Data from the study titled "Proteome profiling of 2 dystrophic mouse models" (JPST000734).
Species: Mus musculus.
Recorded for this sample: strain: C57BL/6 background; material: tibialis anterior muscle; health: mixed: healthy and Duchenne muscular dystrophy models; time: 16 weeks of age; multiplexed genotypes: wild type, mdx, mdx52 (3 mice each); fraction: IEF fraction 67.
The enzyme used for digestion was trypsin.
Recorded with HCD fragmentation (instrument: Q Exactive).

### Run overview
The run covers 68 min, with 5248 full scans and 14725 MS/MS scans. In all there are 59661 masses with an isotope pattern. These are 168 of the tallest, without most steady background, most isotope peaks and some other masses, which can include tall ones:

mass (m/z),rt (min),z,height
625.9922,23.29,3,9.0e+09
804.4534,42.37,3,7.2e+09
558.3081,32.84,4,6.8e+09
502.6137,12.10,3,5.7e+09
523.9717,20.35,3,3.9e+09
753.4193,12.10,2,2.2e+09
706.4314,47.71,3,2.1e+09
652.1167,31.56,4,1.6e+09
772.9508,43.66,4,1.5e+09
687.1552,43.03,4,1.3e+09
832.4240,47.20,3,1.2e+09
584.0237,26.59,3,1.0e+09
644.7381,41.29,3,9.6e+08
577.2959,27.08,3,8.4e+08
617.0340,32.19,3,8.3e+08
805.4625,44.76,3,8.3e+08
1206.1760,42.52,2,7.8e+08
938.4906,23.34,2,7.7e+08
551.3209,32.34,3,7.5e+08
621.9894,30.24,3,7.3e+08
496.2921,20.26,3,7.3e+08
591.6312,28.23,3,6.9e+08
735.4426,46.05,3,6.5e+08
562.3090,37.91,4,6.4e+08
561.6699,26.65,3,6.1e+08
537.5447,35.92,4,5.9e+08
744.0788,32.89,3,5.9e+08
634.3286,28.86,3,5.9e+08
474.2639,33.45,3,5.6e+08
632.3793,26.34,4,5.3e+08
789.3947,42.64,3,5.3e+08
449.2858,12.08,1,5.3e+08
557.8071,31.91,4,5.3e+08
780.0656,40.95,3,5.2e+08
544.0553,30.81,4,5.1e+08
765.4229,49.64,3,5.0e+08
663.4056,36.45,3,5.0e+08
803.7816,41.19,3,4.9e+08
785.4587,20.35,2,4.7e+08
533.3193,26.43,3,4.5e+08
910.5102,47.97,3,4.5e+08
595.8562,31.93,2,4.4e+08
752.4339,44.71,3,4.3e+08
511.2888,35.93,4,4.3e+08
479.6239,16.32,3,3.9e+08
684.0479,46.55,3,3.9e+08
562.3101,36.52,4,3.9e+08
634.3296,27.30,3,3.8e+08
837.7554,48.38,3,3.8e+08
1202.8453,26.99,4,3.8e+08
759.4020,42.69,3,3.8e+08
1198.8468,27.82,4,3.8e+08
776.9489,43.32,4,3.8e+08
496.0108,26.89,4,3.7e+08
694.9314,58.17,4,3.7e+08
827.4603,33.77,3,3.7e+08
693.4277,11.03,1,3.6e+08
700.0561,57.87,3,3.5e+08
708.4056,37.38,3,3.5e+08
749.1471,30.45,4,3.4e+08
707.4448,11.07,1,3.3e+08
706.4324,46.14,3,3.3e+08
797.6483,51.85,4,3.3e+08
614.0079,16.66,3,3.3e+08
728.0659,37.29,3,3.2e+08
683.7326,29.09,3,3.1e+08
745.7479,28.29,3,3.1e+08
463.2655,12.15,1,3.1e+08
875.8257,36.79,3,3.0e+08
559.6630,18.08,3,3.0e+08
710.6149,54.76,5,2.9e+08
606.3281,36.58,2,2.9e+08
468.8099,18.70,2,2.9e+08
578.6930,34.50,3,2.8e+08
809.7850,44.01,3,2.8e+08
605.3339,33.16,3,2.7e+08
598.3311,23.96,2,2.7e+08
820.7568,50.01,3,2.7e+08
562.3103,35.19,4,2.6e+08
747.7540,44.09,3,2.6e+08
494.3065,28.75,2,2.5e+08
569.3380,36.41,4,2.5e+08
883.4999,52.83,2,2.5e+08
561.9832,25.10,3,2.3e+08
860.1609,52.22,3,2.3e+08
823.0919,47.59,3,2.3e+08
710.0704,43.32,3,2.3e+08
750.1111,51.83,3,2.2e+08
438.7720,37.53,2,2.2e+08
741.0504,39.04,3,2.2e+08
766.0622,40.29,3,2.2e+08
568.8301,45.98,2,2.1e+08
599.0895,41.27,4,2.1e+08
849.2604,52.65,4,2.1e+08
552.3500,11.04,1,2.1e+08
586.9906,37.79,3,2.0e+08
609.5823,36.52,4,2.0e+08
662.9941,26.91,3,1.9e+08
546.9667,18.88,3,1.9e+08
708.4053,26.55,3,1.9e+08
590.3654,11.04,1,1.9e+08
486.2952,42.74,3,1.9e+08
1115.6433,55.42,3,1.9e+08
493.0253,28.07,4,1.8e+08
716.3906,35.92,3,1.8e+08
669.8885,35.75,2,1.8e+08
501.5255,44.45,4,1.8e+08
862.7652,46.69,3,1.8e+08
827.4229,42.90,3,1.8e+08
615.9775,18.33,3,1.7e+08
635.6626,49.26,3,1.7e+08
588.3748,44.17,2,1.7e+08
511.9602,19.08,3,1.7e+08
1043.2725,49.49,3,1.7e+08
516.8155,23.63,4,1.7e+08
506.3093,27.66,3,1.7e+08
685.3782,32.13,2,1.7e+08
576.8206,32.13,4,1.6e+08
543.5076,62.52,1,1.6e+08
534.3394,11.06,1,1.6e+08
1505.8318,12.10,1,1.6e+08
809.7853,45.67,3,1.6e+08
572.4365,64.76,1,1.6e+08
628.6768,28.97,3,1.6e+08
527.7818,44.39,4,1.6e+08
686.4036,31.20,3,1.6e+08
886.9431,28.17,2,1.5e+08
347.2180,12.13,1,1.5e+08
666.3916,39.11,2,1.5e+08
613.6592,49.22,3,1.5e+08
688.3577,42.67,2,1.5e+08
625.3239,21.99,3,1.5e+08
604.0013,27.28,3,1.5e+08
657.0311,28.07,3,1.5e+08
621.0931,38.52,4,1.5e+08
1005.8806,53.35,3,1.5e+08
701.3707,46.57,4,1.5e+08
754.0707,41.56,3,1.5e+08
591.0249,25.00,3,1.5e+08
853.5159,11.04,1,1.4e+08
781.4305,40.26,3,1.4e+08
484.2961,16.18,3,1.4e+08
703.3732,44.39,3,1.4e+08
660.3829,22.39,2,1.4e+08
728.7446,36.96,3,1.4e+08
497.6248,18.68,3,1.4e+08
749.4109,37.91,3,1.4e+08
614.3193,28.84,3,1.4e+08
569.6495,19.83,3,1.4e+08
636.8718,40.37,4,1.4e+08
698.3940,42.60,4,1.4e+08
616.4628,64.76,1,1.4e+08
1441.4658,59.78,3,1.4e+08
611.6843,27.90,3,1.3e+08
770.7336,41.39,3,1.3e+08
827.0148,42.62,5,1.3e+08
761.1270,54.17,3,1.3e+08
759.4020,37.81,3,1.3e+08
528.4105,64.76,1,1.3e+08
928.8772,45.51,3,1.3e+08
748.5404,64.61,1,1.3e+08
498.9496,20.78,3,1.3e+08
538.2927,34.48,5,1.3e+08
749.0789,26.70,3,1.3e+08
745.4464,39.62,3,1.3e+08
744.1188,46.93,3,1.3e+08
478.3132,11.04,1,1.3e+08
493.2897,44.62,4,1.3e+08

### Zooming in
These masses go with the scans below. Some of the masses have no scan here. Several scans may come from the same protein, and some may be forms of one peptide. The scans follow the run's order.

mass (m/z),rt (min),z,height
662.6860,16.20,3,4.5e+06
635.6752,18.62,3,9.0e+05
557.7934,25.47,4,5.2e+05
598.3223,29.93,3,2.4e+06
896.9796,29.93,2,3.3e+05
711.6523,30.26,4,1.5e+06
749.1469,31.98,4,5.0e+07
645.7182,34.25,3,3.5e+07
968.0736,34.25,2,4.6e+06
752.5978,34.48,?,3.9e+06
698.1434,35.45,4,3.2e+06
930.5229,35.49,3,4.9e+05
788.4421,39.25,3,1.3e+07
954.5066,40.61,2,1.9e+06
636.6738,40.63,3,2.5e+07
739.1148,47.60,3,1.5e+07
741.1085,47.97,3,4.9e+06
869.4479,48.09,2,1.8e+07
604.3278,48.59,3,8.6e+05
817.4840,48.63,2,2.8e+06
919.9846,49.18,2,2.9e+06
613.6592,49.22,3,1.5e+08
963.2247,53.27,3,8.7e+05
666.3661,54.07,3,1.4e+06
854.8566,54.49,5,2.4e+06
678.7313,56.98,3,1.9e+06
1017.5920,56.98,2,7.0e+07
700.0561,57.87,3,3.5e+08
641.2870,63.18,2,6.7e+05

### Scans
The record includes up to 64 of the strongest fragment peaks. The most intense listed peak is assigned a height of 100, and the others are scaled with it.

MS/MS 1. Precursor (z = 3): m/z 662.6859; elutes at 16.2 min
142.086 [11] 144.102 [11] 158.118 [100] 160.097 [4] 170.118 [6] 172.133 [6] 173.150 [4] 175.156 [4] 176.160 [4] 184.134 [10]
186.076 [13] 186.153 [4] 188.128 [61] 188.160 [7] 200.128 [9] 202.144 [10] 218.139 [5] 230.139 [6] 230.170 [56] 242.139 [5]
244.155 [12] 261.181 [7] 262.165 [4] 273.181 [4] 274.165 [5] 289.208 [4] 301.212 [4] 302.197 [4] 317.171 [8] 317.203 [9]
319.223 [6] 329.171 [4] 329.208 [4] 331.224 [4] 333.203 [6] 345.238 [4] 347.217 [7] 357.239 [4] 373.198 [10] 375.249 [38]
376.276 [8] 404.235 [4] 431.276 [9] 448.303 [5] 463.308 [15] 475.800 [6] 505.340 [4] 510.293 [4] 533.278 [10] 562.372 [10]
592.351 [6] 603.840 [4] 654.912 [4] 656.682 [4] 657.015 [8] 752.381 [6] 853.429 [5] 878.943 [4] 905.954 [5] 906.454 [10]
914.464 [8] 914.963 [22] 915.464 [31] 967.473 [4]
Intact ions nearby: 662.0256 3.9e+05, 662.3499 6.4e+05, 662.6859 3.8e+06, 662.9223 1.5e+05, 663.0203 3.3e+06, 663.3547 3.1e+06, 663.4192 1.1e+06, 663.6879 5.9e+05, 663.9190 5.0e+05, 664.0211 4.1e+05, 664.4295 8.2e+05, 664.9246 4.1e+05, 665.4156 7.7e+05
Top hit: (tmt)-SSEEK(tmt)NTC(cam)ESK(tmt) [probable, 90%]
Protein: Swi5-dependent recombination DNA repair protein 1 homolog (Sfr1, Q8BP27)
Ions assigned:
376.276 y1
463.308 y2
592.351 y3
752.381 y4
853.429 y5
967.473 y6
317.203 b1
404.235 b2
533.278 b3
510.293 b5++
289.208 a1
656.682 precursor-H2O+++
657.015 precursor-NH3+++
230.170 whole tag

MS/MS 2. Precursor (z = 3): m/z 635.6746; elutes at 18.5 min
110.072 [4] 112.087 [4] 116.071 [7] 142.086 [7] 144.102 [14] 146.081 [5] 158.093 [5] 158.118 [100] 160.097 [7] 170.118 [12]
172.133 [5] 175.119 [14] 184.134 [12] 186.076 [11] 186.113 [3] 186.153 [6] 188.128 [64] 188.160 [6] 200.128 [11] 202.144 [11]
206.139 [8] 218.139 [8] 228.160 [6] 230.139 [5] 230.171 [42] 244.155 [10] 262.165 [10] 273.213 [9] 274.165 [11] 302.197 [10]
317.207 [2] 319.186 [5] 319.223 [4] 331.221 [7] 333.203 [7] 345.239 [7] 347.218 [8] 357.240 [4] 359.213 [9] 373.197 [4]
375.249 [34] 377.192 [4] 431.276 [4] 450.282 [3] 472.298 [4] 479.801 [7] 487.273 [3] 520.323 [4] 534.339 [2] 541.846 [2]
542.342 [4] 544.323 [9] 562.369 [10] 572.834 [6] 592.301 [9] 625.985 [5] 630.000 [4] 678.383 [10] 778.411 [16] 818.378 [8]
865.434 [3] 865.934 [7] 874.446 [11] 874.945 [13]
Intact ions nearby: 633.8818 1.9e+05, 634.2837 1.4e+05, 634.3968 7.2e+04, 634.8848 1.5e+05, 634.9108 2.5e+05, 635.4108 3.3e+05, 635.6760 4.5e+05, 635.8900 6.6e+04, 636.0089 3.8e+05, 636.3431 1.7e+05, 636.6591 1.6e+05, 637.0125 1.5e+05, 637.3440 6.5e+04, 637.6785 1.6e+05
Top hit: (tmt)-ELK(tmt)EEGPNSSSNR [probable, 90%]
Protein: Transforming, acidic coiled-coil containing protein 2 (Tacc2, E9Q8T1)
Ions assigned:
175.119 y1
818.378 y8
359.213 b1
472.298 b2
479.801 b4++
544.323 b5++
572.834 b6++
678.383 b8++
158.093 y1-NH3
331.221 a1
630.000 precursor-NH3+++
112.087 imm R-NH3
230.171 whole tag

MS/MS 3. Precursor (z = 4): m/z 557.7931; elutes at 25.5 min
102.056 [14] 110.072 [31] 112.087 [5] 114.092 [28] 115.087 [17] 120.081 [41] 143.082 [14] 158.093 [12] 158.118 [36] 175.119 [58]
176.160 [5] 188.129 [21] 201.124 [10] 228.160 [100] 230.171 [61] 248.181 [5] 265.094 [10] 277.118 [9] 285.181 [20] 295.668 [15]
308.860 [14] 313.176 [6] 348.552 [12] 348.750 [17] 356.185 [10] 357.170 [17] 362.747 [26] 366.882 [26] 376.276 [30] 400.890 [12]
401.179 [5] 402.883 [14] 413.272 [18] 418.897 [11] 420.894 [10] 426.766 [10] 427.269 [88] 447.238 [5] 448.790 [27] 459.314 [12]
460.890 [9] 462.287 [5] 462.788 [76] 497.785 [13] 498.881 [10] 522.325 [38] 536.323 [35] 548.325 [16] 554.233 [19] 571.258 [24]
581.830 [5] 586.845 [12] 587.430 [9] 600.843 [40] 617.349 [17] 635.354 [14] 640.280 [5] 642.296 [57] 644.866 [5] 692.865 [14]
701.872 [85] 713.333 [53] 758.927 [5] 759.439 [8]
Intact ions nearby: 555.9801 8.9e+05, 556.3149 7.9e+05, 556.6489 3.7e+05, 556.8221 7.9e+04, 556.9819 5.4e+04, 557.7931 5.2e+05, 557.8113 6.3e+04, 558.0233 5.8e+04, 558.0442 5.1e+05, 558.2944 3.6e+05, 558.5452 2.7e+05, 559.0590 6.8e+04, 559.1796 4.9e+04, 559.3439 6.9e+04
Top hit: (tmt)-K(tmt)HEAFESDLAAH(ox)QDR [favoured, 75%]
Protein: Alpha-actinin-2 (Actn2, Q9JI91) (or a close relative), if the peptide is right
Ions assigned:
175.119 y1
571.258 y4
642.296 y5
713.333 y6
357.170 y6++
587.430 b1
362.747 b2++
427.269 b3++
285.181 b3+++
462.788 b4++
308.860 b4+++
536.323 b5++
600.843 b6++
701.872 b8++
158.093 y1-NH3
401.179 y3-NH3
554.233 y4-NH3
635.354 b7-H2O++
692.865 b8-H2O++
115.087 int(AA-CO)
143.082 int(AA)
277.118 int(FE)
102.056 imm E
110.072 imm H
112.087 imm R-NH3
120.081 imm F
230.171 whole tag

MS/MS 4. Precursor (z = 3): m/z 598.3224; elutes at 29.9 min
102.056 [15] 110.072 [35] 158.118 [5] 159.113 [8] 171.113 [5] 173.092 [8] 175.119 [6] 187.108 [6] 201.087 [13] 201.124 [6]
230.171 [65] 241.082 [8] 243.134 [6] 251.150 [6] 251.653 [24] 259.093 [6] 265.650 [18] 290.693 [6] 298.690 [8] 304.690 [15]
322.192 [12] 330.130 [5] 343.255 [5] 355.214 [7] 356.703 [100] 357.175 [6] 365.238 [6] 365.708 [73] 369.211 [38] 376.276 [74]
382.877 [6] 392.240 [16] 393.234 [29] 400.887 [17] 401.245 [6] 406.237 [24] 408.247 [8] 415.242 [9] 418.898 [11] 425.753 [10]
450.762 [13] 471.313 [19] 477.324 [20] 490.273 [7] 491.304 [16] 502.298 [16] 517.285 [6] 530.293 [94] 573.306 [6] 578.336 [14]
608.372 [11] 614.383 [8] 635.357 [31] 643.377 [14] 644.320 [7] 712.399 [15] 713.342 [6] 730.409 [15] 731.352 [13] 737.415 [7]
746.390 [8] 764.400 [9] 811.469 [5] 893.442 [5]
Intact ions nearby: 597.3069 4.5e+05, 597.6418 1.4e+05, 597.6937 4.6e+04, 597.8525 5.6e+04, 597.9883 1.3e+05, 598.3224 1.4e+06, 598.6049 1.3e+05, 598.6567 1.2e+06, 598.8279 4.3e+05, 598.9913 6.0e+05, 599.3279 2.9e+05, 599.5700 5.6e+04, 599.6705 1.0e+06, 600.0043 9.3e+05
Top hit: (tmt)-YHISVAEEGSDK(tmt) [secure, 99%]
Protein: Intermembrane lipid transfer protein VPS13A (Vps13a, Q5H8C4)
Ions assigned:
376.276 y1
491.304 y2
578.336 y3
635.357 y4
764.400 y5
893.442 y6
393.234 b1
530.293 b2
265.650 b2++
643.377 b3
322.192 b3++
730.409 b4
365.708 b4++
415.242 b5++
450.762 b6++
746.390 y5-H2O
712.399 b4-H2O
356.703 b4-H2O++
811.469 b5-H2O
406.237 b5-H2O++
365.238 a1
502.298 a2
159.113 int(SV-CO)
171.113 int(VA)
173.092 int(AE-CO)
187.108 int(SV)
201.087 int(AE)
201.124 int(IS)
241.082 int(EE-H2O)
251.150 int(HI)
259.093 int(EE)
330.130 int(AEE)
102.056 imm E
110.072 imm H
230.171 whole tag

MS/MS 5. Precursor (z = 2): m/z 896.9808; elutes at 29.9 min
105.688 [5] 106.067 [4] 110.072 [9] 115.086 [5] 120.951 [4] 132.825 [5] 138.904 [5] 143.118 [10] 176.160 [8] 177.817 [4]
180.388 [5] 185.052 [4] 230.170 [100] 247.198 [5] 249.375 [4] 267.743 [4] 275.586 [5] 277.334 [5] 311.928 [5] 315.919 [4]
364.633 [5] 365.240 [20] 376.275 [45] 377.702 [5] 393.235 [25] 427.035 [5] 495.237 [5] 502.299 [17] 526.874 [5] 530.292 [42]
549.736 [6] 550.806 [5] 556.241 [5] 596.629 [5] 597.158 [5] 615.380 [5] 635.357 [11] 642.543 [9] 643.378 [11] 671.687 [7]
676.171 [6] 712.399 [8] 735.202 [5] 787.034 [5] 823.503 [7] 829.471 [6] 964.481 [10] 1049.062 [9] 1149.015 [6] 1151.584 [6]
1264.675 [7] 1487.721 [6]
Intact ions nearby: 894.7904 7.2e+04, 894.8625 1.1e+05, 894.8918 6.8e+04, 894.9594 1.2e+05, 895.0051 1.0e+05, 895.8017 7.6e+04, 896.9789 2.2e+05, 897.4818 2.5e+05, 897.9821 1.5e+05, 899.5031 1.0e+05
The same neutral mass as scan 4, in a different charge state and at about the same time. Shared peaks include scan 4's b1, b2, b3, y1 and y4.
Top hit: (tmt)-YHISVAEEGSDK(tmt) [secure, 99%]
Protein: Intermembrane lipid transfer protein VPS13A (Vps13a, Q5H8C4)
Ions assigned:
376.275 y1
635.357 y4
964.481 y7
393.235 b1
530.292 b2
643.378 b3
829.471 b5
712.399 b4-H2O
365.240 a1
502.299 a2
615.380 a3
110.072 imm H
230.170 whole tag

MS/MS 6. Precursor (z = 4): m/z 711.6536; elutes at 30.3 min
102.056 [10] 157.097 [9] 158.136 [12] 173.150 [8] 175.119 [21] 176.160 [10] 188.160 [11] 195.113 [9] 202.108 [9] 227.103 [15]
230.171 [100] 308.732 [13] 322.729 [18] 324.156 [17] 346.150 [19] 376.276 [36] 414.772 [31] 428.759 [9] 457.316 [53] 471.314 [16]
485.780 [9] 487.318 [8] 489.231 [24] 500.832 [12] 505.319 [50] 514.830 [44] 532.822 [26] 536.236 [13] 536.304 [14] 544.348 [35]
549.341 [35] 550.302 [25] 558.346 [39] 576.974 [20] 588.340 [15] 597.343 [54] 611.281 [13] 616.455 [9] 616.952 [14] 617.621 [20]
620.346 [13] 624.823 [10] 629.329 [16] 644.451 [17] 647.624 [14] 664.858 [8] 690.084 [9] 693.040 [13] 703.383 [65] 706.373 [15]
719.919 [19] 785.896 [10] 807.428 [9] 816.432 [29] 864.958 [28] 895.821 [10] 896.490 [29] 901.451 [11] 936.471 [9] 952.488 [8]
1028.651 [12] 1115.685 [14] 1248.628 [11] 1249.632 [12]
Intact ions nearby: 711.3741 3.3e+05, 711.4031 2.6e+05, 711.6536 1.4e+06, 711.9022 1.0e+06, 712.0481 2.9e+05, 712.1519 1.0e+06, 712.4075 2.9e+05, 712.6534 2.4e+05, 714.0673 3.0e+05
Top hit: (tmt)-GK(tmt)PSISSPPEPDESK(tmt)DEK(tmt) [secure, 99%]
Protein: Transforming, acidic coiled-coil containing protein 2 (Tacc2, E9Q8T1)
Ions assigned:
376.276 y1
505.319 y2
620.346 y3
532.822 y5++
597.343 y6++
703.383 y8++
816.432 y10++
864.958 y11++
576.974 y11+++
644.451 b2
322.729 b2++
414.772 b4++
471.314 b5++
1028.651 b6
514.830 b6++
1115.685 b7
558.346 b7++
719.919 b10++
588.340 y6-H2O++
807.428 y10-H2O++
549.341 b7-H2O++
616.455 a2
195.113 int(PP)
227.103 int(PE)
324.156 int(PPE)
536.236 int(PPEPD)
901.451 int(PDESK(tmt)D)
102.056 imm E
230.171 whole tag

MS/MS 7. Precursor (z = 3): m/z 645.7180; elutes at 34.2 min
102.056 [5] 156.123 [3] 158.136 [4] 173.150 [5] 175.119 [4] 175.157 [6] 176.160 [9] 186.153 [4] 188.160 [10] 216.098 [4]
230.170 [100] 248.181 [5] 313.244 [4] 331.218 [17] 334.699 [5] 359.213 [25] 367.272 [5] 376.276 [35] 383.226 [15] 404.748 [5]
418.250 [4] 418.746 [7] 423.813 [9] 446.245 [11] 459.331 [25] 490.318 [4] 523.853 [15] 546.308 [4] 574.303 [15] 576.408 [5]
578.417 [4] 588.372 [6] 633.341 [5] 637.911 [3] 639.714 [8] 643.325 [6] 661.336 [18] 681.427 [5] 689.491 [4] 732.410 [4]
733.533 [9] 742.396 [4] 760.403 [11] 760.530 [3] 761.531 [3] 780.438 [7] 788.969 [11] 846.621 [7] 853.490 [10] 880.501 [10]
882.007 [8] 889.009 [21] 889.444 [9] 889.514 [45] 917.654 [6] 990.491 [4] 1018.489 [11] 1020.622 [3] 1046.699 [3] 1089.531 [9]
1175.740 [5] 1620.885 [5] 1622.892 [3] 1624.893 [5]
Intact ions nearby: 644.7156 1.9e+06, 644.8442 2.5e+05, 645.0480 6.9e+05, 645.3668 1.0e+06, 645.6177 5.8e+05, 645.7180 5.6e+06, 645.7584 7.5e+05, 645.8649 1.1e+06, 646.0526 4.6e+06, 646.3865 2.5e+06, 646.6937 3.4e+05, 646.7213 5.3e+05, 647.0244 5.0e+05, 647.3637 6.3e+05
Top hit: (tmt)-ESQSVEEALK(tmt)K(tmt) [secure, 99%]
Protein: GMP synthase [glutamine-hydrolyzing] (Gmps, Q3THK7)
Ions assigned:
376.276 y1
733.533 y2
367.272 y2++
846.621 y3
423.813 y3++
917.654 y4
459.331 y4++
1046.699 y5
523.853 y5++
1175.740 y6
588.372 y6++
637.911 y7++
681.427 y8++
788.969 y10++
359.213 b1
446.245 b2
574.303 b3
661.336 b4
760.403 b5
889.444 b6
1018.489 b7
1089.531 b8
780.438 b10++
643.325 b4-H2O
742.396 b5-H2O
331.218 a1
418.250 a2
546.308 a3
633.341 a4
732.410 a5
990.491 a7
639.714 precursor-H2O+++
216.098 int(SQ)
102.056 imm E
230.170 whole tag

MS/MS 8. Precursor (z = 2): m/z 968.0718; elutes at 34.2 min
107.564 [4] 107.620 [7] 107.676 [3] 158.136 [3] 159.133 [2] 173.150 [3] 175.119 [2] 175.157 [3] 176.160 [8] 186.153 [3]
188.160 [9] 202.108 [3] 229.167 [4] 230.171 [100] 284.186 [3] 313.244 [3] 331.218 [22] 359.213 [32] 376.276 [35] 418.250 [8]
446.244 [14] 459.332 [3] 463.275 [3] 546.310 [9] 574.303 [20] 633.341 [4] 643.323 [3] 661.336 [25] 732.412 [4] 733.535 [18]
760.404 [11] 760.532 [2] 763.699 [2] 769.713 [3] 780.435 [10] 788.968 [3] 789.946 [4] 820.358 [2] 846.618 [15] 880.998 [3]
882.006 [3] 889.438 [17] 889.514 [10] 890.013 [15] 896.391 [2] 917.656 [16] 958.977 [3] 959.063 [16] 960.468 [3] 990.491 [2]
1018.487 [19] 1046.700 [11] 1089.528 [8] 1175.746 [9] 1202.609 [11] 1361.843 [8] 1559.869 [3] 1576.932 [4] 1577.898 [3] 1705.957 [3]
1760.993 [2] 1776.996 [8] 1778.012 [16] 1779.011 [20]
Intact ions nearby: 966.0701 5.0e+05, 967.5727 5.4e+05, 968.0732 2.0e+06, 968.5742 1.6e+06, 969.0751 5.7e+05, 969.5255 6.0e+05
Same neutral mass as scan 7, in a different charge state and at about the same time. Shared peaks include scan 7's b10++, y1, y2, y3, y4, y5, y6 and y10++.
Top hit: (tmt)-ESQSVEEALK(tmt)K(tmt) [secure, 99%]
Protein: GMP synthase [glutamine-hydrolyzing] (Gmps, Q3THK7)
Ions assigned:
376.276 y1
733.535 y2
846.618 y3
917.656 y4
1046.700 y5
1175.746 y6
1361.843 y8
1576.932 y10
788.968 y10++
359.213 b1
446.244 b2
574.303 b3
661.336 b4
760.404 b5
1018.487 b7
1089.528 b8
1202.609 b9
1559.869 b10
780.435 b10++
643.323 b4-H2O
331.218 a1
418.250 a2
546.310 a3
633.341 a4
732.412 a5
990.491 a7
959.063 precursor-H2O++
230.171 whole tag

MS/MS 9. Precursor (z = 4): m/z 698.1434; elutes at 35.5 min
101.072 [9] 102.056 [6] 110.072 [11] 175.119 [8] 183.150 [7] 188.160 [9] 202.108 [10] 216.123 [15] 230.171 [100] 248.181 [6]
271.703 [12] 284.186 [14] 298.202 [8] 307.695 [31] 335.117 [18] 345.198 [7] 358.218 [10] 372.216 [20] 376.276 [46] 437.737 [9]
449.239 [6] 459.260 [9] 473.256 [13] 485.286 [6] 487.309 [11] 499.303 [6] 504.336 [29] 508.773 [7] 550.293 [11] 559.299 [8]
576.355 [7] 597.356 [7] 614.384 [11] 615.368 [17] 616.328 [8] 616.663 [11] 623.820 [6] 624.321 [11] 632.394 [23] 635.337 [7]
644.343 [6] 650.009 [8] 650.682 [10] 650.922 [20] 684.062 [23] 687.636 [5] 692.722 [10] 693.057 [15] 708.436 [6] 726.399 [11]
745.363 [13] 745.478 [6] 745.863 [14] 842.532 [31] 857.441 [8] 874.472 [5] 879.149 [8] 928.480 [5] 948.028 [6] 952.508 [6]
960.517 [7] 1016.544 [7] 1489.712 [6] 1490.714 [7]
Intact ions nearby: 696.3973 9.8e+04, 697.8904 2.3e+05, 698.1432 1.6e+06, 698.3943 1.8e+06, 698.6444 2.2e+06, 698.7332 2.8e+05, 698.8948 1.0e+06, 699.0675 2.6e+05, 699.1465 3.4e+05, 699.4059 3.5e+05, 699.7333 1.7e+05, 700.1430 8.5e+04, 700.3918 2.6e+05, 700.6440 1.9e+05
Top hit: (tmt)-IRDQ(deam)MAATEQDK(tmt)TPLQQK(tmt) [secure, 99%]
Protein: Sarcoplasmic/endoplasmic reticulum calcium ATPase 1 (Atp2a1, Q8R429)
Ions assigned:
376.276 y1
504.336 y2
632.394 y3
745.478 y4
842.532 y5
650.922 y7++
708.436 y8++
614.384 b3
307.695 b3++
372.216 b4++
874.472 b5
437.737 b5++
473.256 b6++
1016.544 b7
508.773 b7++
559.299 b8++
623.820 b9++
1489.712 b11
745.363 b11++
616.328 b12+++
650.009 b13+++
487.309 y2-NH3
615.368 y3-NH3
597.356 b3-NH3
726.399 b4-NH3
857.441 b5-NH3
928.480 b6-NH3
550.293 b8-H2O++
101.072 imm Q
102.056 imm E
230.171 whole tag
616.663 b12+++ 13C
745.863 b11++ 13C
1490.714 b11 13C

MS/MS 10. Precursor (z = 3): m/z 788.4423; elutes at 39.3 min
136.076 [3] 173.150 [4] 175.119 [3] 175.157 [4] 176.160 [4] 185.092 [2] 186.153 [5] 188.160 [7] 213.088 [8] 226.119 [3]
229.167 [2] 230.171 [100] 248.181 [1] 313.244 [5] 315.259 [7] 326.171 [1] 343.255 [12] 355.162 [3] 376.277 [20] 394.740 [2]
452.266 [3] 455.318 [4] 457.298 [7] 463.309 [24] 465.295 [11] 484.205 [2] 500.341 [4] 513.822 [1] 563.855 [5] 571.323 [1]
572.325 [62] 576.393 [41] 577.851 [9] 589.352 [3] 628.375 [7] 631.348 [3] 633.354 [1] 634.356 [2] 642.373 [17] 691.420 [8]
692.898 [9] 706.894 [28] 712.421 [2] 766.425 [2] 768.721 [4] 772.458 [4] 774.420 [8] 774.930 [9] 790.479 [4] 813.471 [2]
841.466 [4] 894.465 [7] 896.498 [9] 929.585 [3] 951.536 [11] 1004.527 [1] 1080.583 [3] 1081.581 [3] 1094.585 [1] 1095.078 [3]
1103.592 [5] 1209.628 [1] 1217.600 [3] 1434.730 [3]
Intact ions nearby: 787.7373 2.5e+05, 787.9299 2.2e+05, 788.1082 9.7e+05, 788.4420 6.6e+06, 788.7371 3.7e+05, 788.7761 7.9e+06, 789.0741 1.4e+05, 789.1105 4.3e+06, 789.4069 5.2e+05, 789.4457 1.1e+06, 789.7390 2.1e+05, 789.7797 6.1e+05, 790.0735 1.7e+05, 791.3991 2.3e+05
Top hit: (tmt)-LNDK(tmt)PQEEYPDLSK(tmt) [favoured, 75%]
Ions assigned:
376.277 y1
463.309 y2
576.393 y3
691.420 y4
394.740 y5++
951.536 y6
1080.583 y7
1209.628 y8
1434.730 y10
896.498 y11++
343.255 b1
457.298 b2
572.325 b3
929.585 b4
465.295 b4++
513.822 b5++
577.851 b6++
642.373 b7++
706.894 b8++
894.465 b11++
315.259 a1
185.092 int(PD-CO)
213.088 int(PD)
226.119 int(PQ)
326.171 int(PDL)
355.162 int(PQE)
455.318 int(K(tmt)P)
484.205 int(PQEE)
712.421 int(K(tmt)PQE)
136.076 imm Y
230.171 whole tag
1081.581 y7 13C

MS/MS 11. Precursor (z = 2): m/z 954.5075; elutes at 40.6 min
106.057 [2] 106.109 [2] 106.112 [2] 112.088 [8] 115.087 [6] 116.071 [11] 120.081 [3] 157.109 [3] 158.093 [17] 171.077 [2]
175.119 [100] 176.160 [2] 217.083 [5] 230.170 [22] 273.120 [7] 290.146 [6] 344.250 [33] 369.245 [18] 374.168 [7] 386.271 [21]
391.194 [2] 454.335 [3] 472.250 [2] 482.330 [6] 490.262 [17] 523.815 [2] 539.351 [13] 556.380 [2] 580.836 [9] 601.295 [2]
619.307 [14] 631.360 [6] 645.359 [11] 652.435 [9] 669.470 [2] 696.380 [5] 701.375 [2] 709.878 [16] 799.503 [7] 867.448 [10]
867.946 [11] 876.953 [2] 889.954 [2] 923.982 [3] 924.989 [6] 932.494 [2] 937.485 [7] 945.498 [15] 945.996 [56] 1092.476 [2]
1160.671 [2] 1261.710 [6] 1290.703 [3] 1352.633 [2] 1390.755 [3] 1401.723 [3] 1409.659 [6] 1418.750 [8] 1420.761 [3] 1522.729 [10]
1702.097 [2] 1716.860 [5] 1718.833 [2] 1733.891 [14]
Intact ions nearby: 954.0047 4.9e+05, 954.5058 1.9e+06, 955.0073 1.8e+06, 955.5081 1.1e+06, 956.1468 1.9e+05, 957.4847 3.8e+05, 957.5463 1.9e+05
Top hit: (tmt)-RIGIFSE(me)NEEVTDR [probable, 85%]
Protein: Sarcoplasmic/endoplasmic reticulum calcium ATPase 1 (Atp2a1, Q8R429)
Ions assigned:
175.119 y1
290.146 y2
391.194 y3
490.262 y4
619.307 y5
1092.476 y9
1352.633 y11
1409.659 y12
1522.729 y13
386.271 b1
556.380 b3
669.470 b4
523.815 b7++
1160.671 b8
580.836 b8++
645.359 b9++
1418.750 b10
709.878 b10++
1733.891 b13
867.448 b13++
157.109 y1-H2O
158.093 y1-NH3
273.120 y2-NH3
374.168 y3-NH3
472.250 y4-H2O
601.295 y5-H2O
482.330 b2-NH3
539.351 b3-NH3
652.435 b4-NH3
799.503 b5-NH3
1401.723 b10-NH3
1716.860 b13-NH3
1390.755 a10
945.498 precursor-H2O++
945.996 precursor-NH3++
217.083 int(TD)
112.088 imm R-NH3
120.081 imm F
230.170 whole tag
867.946 b13++ 13C

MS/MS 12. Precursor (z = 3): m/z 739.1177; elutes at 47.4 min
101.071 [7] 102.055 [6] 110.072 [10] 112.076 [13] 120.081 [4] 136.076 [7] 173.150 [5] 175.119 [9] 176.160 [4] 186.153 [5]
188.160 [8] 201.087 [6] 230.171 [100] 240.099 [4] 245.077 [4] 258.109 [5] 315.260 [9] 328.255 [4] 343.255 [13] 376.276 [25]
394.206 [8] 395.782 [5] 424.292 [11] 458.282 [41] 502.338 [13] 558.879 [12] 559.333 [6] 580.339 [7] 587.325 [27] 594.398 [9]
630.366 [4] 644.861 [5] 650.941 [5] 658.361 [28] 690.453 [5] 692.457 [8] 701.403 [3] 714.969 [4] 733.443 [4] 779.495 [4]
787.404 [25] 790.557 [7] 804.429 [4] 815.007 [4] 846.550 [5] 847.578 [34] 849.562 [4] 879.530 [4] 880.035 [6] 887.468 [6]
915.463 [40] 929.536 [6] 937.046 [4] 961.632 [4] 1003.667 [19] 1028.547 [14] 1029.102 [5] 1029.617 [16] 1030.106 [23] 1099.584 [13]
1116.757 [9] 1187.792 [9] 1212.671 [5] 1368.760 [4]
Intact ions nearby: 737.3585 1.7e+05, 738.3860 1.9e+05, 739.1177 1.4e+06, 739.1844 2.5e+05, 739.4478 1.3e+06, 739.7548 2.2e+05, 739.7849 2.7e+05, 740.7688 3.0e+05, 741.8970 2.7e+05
Top hit: (tmt)-LE(me)EAE(me)QAALRGGK(tmt)K(tmt) [outside chance, 30%]; else (tmt)-LEE(me)AE(me)QAALRGGK(tmt)K(tmt) [outside chance, 30%]; else (tmt)-LE(me)E(me)AEQAALRGGK(tmt)K(tmt) [outside chance, 30%]
Too few site-determining ions to place the modification firmly.
Protein: Myosin-7B (Myh7b, A2AQP0)
Ions assigned for the leading candidate:
376.276 y1
790.557 y3
395.782 y3++
847.578 y4
424.292 y4++
1003.667 y5
502.338 y5++
1116.757 y6
558.879 y6++
1187.792 y7
594.398 y7++
937.046 y13++
343.255 b1
1028.547 b7
1099.584 b8
1212.671 b9
1368.760 b10
315.260 a1
733.443 precursor-NH3+++
101.071 imm Q
102.055 imm E
230.171 whole tag

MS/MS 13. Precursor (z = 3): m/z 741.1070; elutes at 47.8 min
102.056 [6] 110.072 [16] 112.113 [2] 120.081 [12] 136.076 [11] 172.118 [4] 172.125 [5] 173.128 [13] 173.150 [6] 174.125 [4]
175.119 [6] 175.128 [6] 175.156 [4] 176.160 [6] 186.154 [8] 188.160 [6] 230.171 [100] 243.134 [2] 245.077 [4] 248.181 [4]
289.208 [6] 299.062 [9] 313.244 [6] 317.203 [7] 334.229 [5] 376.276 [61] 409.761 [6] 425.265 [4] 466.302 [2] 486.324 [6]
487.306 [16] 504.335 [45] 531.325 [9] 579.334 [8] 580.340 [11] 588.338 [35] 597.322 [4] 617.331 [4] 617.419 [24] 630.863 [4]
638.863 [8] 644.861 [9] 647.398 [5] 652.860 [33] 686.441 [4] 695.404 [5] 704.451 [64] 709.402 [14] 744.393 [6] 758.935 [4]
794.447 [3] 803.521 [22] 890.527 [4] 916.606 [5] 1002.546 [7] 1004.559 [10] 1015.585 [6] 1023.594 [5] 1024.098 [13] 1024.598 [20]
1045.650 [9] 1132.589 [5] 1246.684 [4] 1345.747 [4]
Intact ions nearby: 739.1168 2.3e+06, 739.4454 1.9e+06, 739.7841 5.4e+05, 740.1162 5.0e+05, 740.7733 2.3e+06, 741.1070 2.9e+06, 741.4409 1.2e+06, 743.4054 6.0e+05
Top hit: unknown

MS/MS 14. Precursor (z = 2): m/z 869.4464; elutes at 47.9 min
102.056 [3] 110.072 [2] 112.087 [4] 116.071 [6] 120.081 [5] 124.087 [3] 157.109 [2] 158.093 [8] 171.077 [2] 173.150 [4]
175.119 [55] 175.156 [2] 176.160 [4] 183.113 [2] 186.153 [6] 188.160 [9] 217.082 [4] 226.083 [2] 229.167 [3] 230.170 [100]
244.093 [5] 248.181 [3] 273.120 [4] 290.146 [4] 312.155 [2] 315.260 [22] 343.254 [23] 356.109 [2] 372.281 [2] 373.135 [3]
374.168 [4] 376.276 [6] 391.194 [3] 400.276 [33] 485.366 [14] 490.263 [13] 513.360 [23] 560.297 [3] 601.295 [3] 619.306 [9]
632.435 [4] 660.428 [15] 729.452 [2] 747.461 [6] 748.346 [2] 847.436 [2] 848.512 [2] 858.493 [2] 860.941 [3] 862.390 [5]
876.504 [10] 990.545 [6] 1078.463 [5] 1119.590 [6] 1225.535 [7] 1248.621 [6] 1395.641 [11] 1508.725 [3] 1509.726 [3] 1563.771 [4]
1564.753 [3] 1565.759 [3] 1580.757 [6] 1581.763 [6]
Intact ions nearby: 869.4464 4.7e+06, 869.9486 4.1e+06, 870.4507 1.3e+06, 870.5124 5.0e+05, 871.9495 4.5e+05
Relative to scan 11, this peptide measures about 170.12 Da lighter. The peaks in common include scan 11's y1, y2, y3, y4 and y5. Moved by the same mass: scan 11's b8 to 990.545 (b7 here), b10 to 1248.621 (b9 here), b13 to 1563.771 (b12 here).
Top hit: (tmt)-IGIFSENEEVTDR [secure, 99%]
Protein: Sarcoplasmic/endoplasmic reticulum calcium ATPase 1 (Atp2a1, Q8R429)
Ions assigned:
175.119 y1
290.146 y2
391.194 y3
490.263 y4
619.306 y5
748.346 y6
862.390 y7
1078.463 y9
1225.535 y10
1395.641 y12
343.254 b1
400.276 b2
513.360 b3
660.428 b4
747.461 b5
876.504 b6
990.545 b7
1119.590 b8
1248.621 b9
1563.771 b12
157.109 y1-H2O
158.093 y1-NH3
273.120 y2-NH3
374.168 y3-NH3
601.295 y5-H2O
729.452 b5-H2O
858.493 b6-H2O
315.260 a1
372.281 a2
485.366 a3
632.435 a4
848.512 a6
860.941 precursor-NH3++
217.082 int(SE)
226.083 int(EN-H2O)
244.093 int(EN)
373.135 int(ENE)
102.056 imm E
112.087 imm R-NH3
120.081 imm F
230.170 whole tag

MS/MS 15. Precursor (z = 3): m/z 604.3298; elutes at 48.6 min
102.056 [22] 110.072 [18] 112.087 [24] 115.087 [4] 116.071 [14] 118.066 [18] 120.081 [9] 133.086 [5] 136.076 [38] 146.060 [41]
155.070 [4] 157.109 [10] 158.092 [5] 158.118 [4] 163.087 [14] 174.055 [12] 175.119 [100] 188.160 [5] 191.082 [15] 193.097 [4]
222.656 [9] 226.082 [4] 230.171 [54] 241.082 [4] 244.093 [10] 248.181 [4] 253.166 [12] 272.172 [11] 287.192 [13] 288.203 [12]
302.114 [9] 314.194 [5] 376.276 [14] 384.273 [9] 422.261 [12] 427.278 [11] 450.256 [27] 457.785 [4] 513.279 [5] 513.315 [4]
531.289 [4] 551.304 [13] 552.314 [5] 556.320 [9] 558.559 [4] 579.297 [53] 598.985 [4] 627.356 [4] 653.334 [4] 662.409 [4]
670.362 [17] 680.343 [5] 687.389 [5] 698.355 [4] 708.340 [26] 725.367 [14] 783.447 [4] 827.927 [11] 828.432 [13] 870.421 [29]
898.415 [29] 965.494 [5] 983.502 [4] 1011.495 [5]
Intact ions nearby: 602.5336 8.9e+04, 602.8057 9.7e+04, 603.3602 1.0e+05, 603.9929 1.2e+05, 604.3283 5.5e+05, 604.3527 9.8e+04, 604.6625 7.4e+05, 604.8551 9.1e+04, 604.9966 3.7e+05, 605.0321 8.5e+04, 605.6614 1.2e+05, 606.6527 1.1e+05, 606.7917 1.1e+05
Top hit: (tmt)-GYEEW(kyn)LLNEIRR [probable, 90%]
Protein: Alpha-actinin-2 (Actn2, Q9JI91) (or a close relative)
Ions assigned:
175.119 y1
222.656 y3++
687.389 y5
552.314 y8++
287.192 b1
450.256 b2
579.297 b3
708.340 b4
898.415 b5
1011.495 b6
157.109 y1-H2O
158.092 y1-NH3
314.194 y2-NH3
427.278 y3-NH3
556.320 y4-NH3
670.362 y5-NH3
783.447 y6-NH3
422.261 a2
551.304 a3
680.343 a4
870.421 a5
983.502 a6
226.082 int(NE-H2O)
244.093 int(NE)
513.279 int(NEIR)
531.289 int(W(kyn)LLN)
102.056 imm E
112.087 imm R-NH3
136.076 imm Y
230.171 whole tag

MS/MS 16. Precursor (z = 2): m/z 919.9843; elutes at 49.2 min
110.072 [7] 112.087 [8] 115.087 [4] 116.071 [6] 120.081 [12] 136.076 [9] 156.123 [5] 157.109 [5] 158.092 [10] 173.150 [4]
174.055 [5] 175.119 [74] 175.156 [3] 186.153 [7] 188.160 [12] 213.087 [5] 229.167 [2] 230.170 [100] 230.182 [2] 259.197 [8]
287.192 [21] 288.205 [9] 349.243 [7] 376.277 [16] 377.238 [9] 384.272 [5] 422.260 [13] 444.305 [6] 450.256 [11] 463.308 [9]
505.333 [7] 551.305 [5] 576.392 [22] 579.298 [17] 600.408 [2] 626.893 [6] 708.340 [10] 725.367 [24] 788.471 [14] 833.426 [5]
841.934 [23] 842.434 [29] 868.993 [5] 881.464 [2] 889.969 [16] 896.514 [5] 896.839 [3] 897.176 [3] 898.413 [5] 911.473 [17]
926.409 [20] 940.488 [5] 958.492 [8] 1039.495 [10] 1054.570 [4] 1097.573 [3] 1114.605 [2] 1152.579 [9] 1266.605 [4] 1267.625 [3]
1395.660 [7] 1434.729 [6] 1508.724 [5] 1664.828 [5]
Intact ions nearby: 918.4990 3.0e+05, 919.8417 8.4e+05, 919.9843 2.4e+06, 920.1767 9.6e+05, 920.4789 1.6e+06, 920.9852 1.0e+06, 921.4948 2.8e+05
Relative to scan 15, this peptide measures about 27.99 Da heavier. Shared peaks include scan 15's b1, b2, b3, b4 and y1. Shifted by that mass: scan 15's b5 to 926.409, b6 to 1039.495.
Top hit: (tmt)-GYEEW(diox)LLNEIRR [probable, 90%]
Protein: Alpha-actinin-2 (Actn2, Q9JI91) (or a close relative)
Ions assigned:
175.119 y1
444.305 y3
287.192 b1
450.256 b2
579.298 b3
708.340 b4
926.409 b5
1039.495 b6
1152.579 b7
1395.660 b9
157.109 y1-H2O
158.092 y1-NH3
1114.605 y8-NH3
259.197 a1
422.260 a2
551.305 a3
898.413 a5
911.473 precursor-NH3++
112.087 imm R-NH3
136.076 imm Y
230.170 whole tag

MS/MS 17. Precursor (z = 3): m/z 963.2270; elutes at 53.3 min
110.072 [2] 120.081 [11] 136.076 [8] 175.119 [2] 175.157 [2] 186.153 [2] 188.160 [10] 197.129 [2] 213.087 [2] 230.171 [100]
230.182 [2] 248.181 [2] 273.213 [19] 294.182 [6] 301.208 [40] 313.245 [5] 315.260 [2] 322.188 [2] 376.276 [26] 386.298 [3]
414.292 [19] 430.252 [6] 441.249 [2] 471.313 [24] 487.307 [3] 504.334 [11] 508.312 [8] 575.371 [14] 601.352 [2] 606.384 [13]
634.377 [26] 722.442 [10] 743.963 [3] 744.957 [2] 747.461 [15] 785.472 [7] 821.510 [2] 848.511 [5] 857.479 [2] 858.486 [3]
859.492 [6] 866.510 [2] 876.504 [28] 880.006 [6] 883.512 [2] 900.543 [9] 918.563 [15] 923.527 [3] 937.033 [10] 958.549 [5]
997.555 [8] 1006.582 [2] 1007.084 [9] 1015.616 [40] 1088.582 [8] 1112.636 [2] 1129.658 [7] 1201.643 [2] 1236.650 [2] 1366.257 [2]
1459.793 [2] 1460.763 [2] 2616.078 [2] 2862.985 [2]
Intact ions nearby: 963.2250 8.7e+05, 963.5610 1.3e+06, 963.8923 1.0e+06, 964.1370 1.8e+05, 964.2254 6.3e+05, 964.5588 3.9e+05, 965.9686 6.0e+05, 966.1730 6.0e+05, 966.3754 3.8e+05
Top hit: (tmt)-ALGYLEPDLAEK(tmt)NPPVFAQK(tmt) [secure, 99%]
Protein: Transforming, acidic coiled-coil containing protein 2 (Tacc2, E9Q8T1)
Ions assigned:
376.276 y1
504.334 y2
575.371 y3
722.442 y4
821.510 y5
918.563 y6
1015.616 y7
508.312 y7++
1129.658 y8
743.963 y9++
900.543 y12++
1006.582 y14++
301.208 b1
414.292 b2
471.313 b3
634.377 b4
747.461 b5
876.504 b6
1088.582 b8
880.006 b12++
937.033 b13++
487.307 y2-NH3
1112.636 y8-NH3
858.486 b6-H2O
273.213 a1
386.298 a2
606.384 a4
848.511 a6
197.129 int(PV)
213.087 int(PD)
294.182 int(PPV)
441.249 int(PPVF)
601.352 int(EK(tmt)N)
883.512 int(PDLAEK(tmt))
120.081 imm F
136.076 imm Y
230.171 whole tag

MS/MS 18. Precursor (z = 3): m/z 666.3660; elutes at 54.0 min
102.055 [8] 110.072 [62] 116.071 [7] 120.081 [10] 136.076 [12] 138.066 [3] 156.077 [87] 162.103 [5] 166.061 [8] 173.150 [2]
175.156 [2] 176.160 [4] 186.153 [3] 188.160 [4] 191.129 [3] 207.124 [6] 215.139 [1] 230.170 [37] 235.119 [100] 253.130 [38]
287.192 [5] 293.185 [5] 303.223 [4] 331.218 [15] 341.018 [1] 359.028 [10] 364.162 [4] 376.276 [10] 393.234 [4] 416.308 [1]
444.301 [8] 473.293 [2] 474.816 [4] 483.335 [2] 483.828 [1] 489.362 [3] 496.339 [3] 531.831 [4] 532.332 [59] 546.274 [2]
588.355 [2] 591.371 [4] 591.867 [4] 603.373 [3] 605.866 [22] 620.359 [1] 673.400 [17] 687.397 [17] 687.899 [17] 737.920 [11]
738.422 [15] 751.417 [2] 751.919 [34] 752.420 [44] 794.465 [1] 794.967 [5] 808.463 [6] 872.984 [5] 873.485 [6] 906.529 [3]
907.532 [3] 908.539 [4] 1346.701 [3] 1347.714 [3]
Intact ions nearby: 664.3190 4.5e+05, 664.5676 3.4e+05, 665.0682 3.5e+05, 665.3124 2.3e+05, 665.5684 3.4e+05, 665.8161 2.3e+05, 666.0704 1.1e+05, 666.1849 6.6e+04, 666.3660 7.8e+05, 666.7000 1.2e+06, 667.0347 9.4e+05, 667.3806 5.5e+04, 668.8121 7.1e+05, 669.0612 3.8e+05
Top hit: (tmt)-TIFK(tmt)DFYELEPH [secure, 99%]
Protein: Glycogen phosphorylase, muscle form (Pygm, Q9WUB3)
Ions assigned:
156.077 y1
253.130 y2
331.218 b1
444.301 b2
591.371 b3
474.816 b4++
532.332 b5++
605.866 b6++
687.397 b7++
751.919 b8++
808.463 b9++
872.984 b10++
138.066 y1-H2O
235.119 y2-H2O
364.162 y3-H2O
303.223 a1
416.308 a2
473.293 int(K(tmt)D)
620.359 int(FK(tmt)D)
102.055 imm E
110.072 imm H
120.081 imm F
136.076 imm Y
230.170 whole tag
687.899 b7++ 13C
752.420 b8++ 13C
873.485 b10++ 13C

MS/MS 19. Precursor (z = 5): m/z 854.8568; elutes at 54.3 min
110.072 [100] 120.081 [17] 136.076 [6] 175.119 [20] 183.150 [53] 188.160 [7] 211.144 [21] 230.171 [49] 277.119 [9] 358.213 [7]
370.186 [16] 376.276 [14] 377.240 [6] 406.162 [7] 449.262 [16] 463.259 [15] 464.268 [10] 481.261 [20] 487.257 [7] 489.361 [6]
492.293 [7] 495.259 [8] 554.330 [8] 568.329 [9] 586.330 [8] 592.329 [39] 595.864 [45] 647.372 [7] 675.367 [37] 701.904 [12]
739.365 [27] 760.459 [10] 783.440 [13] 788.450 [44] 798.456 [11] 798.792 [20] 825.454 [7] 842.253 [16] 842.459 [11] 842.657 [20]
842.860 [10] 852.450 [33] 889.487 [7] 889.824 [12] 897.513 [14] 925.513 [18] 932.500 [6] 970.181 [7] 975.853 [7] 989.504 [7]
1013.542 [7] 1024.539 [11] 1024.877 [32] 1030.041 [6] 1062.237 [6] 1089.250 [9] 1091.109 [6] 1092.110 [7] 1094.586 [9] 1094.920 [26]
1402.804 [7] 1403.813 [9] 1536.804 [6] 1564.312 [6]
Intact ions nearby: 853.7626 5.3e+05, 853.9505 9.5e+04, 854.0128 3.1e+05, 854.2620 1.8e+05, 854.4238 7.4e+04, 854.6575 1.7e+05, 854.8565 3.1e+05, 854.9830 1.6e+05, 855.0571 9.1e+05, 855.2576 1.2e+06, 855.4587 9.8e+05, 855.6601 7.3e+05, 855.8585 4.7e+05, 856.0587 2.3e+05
Top hit: (tmt)-FSQM(ox)LHPIFEEASDVIK(tmt)EEYPDK(tmt)NQVVFAR [secure, 99%]
Protein: Endoplasmic reticulum resident protein 44 (Erp44, Q9D1Q6)
Ions assigned:
175.119 y1
492.293 y4
595.864 y8++
1402.804 y10
701.904 y10++
783.440 y11++
1091.109 y14++
798.456 y16+++
889.487 y19+++
932.500 y20+++
1024.539 y22+++
1062.237 y23+++
1094.586 y24+++
377.240 b1
464.268 b2
592.329 b3
739.365 b4
852.450 b5
989.504 b6
495.259 b6++
675.367 b4-CH4SO
788.450 b5-CH4SO
925.513 b6-CH4SO
183.150 int(PI-CO)
211.144 int(PI)
277.119 int(FE)
358.213 int(PIF)
406.162 int(FEE)
487.257 int(PIFE)
110.072 imm H
120.081 imm F
136.076 imm Y
230.171 whole tag
798.792 y16+++ 13C
889.824 y19+++ 13C
1024.877 y22+++ 13C
1094.920 y24+++ 13C
1403.813 y10 13C

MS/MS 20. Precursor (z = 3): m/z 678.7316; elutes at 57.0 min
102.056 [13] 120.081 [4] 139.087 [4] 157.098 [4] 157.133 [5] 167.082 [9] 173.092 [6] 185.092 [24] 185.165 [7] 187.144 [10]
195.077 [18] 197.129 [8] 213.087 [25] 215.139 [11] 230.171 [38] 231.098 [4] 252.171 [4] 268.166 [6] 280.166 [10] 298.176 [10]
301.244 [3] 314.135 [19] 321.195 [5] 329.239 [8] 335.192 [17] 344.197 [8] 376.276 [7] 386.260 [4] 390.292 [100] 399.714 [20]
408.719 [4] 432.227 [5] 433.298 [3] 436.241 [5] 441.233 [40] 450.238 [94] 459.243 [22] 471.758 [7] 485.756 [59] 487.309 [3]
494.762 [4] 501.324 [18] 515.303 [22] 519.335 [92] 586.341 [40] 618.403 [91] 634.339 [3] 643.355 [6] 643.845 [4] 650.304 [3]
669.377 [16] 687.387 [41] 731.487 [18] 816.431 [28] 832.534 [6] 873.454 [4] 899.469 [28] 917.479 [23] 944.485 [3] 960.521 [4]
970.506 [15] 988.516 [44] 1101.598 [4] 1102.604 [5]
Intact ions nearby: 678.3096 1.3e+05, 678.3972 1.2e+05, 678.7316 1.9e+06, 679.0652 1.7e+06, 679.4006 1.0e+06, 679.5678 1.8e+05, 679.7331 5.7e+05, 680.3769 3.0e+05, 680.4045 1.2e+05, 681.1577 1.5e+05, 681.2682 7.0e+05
Top hit: (tmt)-VGEATETALTTLVE(me)K(tmt) [probable, 90%]
Protein: Sarcoplasmic/endoplasmic reticulum calcium ATPase 1 (Atp2a1, Q8R429)
Ions assigned:
376.276 y1
519.335 y2
618.403 y3
731.487 y4
832.534 y5
329.239 b1
386.260 b2
515.303 b3
586.341 b4
687.387 b5
816.431 b6
917.479 b7
988.516 b8
1101.598 b9
501.324 y2-H2O
669.377 b5-H2O
899.469 b7-H2O
970.506 b8-H2O
301.244 a1
487.309 a3
960.521 a8
173.092 int(AT)
187.144 int(LT-CO)
197.129 int(LT-H2O)
213.087 int(TE-H2O)
215.139 int(LT)
231.098 int(TE)
102.056 imm E
230.171 whole tag
1102.604 b9 13C

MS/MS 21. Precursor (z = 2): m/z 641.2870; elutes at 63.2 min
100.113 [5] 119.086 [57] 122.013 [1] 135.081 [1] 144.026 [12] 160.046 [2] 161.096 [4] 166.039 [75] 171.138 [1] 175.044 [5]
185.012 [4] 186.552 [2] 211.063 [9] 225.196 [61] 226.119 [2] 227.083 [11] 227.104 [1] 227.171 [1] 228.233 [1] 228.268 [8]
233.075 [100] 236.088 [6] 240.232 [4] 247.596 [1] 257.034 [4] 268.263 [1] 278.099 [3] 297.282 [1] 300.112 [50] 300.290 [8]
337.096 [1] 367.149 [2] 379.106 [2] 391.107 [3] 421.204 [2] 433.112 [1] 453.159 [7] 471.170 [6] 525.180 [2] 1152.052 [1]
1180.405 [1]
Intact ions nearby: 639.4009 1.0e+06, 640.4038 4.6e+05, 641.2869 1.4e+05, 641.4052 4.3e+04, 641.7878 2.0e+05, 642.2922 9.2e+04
Top hit: no peptide assigned

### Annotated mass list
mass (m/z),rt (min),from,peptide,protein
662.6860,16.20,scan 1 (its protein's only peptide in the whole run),(tmt)-SSEEK(tmt)NTC(cam)ESK(tmt),Sfr1 (rests on one peptide)
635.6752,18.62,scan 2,(tmt)-ELK(tmt)EEGPNSSSNR,Tacc2
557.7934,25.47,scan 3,(tmt)-K(tmt)HEAFESDLAAH(ox)QDR (uncertain),"Actn2 (or a close relative), if the peptide is right"
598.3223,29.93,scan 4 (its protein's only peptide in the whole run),(tmt)-YHISVAEEGSDK(tmt),Vps13a (rests on one peptide)
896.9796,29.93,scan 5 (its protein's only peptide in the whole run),(tmt)-YHISVAEEGSDK(tmt),Vps13a (rests on one peptide)
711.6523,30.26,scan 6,(tmt)-GK(tmt)PSISSPPEPDESK(tmt)DEK(tmt),Tacc2
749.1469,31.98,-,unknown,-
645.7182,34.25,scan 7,(tmt)-ESQSVEEALK(tmt)K(tmt),Gmps
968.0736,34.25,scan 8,(tmt)-ESQSVEEALK(tmt)K(tmt),Gmps
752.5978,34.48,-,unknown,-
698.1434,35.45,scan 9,(tmt)-IRDQ(deam)MAATEQDK(tmt)TPLQQK(tmt),Atp2a1
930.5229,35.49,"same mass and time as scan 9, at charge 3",(tmt)-IRDQ(deam)MAATEQDK(tmt)TPLQQK(tmt),Atp2a1
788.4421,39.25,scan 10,(tmt)-LNDK(tmt)PQEEYPDLSK(tmt) (uncertain),-
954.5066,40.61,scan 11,(tmt)-RIGIFSE(me)NEEVTDR,Atp2a1
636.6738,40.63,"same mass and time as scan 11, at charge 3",(tmt)-RIGIFSE(me)NEEVTDR,Atp2a1
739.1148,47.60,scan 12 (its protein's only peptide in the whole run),(tmt)-LE(me)EAE(me)QAALRGGK(tmt)K(tmt) (site uncertain),Myh7b (rests on one peptide)
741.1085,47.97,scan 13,unknown,-
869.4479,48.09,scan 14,(tmt)-IGIFSENEEVTDR,Atp2a1
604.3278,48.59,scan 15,(tmt)-GYEEW(kyn)LLNEIRR,Actn2 (or a close relative)
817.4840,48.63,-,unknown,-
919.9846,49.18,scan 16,(tmt)-GYEEW(diox)LLNEIRR,Actn2 (or a close relative)
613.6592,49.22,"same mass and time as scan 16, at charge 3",(tmt)-GYEEW(diox)LLNEIRR,Actn2 (or a close relative)
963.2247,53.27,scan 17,(tmt)-ALGYLEPDLAEK(tmt)NPPVFAQK(tmt),Tacc2
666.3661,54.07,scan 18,(tmt)-TIFK(tmt)DFYELEPH,Pygm
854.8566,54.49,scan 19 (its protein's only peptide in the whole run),(tmt)-FSQM(ox)LHPIFEEASDVIK(tmt)EEYPDK(tmt)NQVVFAR,Erp44 (rests on one peptide)
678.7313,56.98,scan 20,(tmt)-VGEATETALTTLVE(me)K(tmt),Atp2a1
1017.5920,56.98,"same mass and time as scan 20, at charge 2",(tmt)-VGEATETALTTLVE(me)K(tmt),Atp2a1
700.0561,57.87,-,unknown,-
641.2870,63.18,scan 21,unknown,-

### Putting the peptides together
- Scans 2, 6 and 17: 3 peptides of Transforming, acidic coiled-coil containing protein 2 (Tacc2, E9Q8T1). These scans cover residues 172-184, 1722-1739 and 2589-2608 of its 2879 residues.
- Scans 9, 11, 14 and 20: 4 peptides of Sarcoplasmic/endoplasmic reticulum calcium ATPase 1 (Atp2a1, Q8R429). These scans cover residues 235-252, 437-451 and 638-651 of its 994 residues.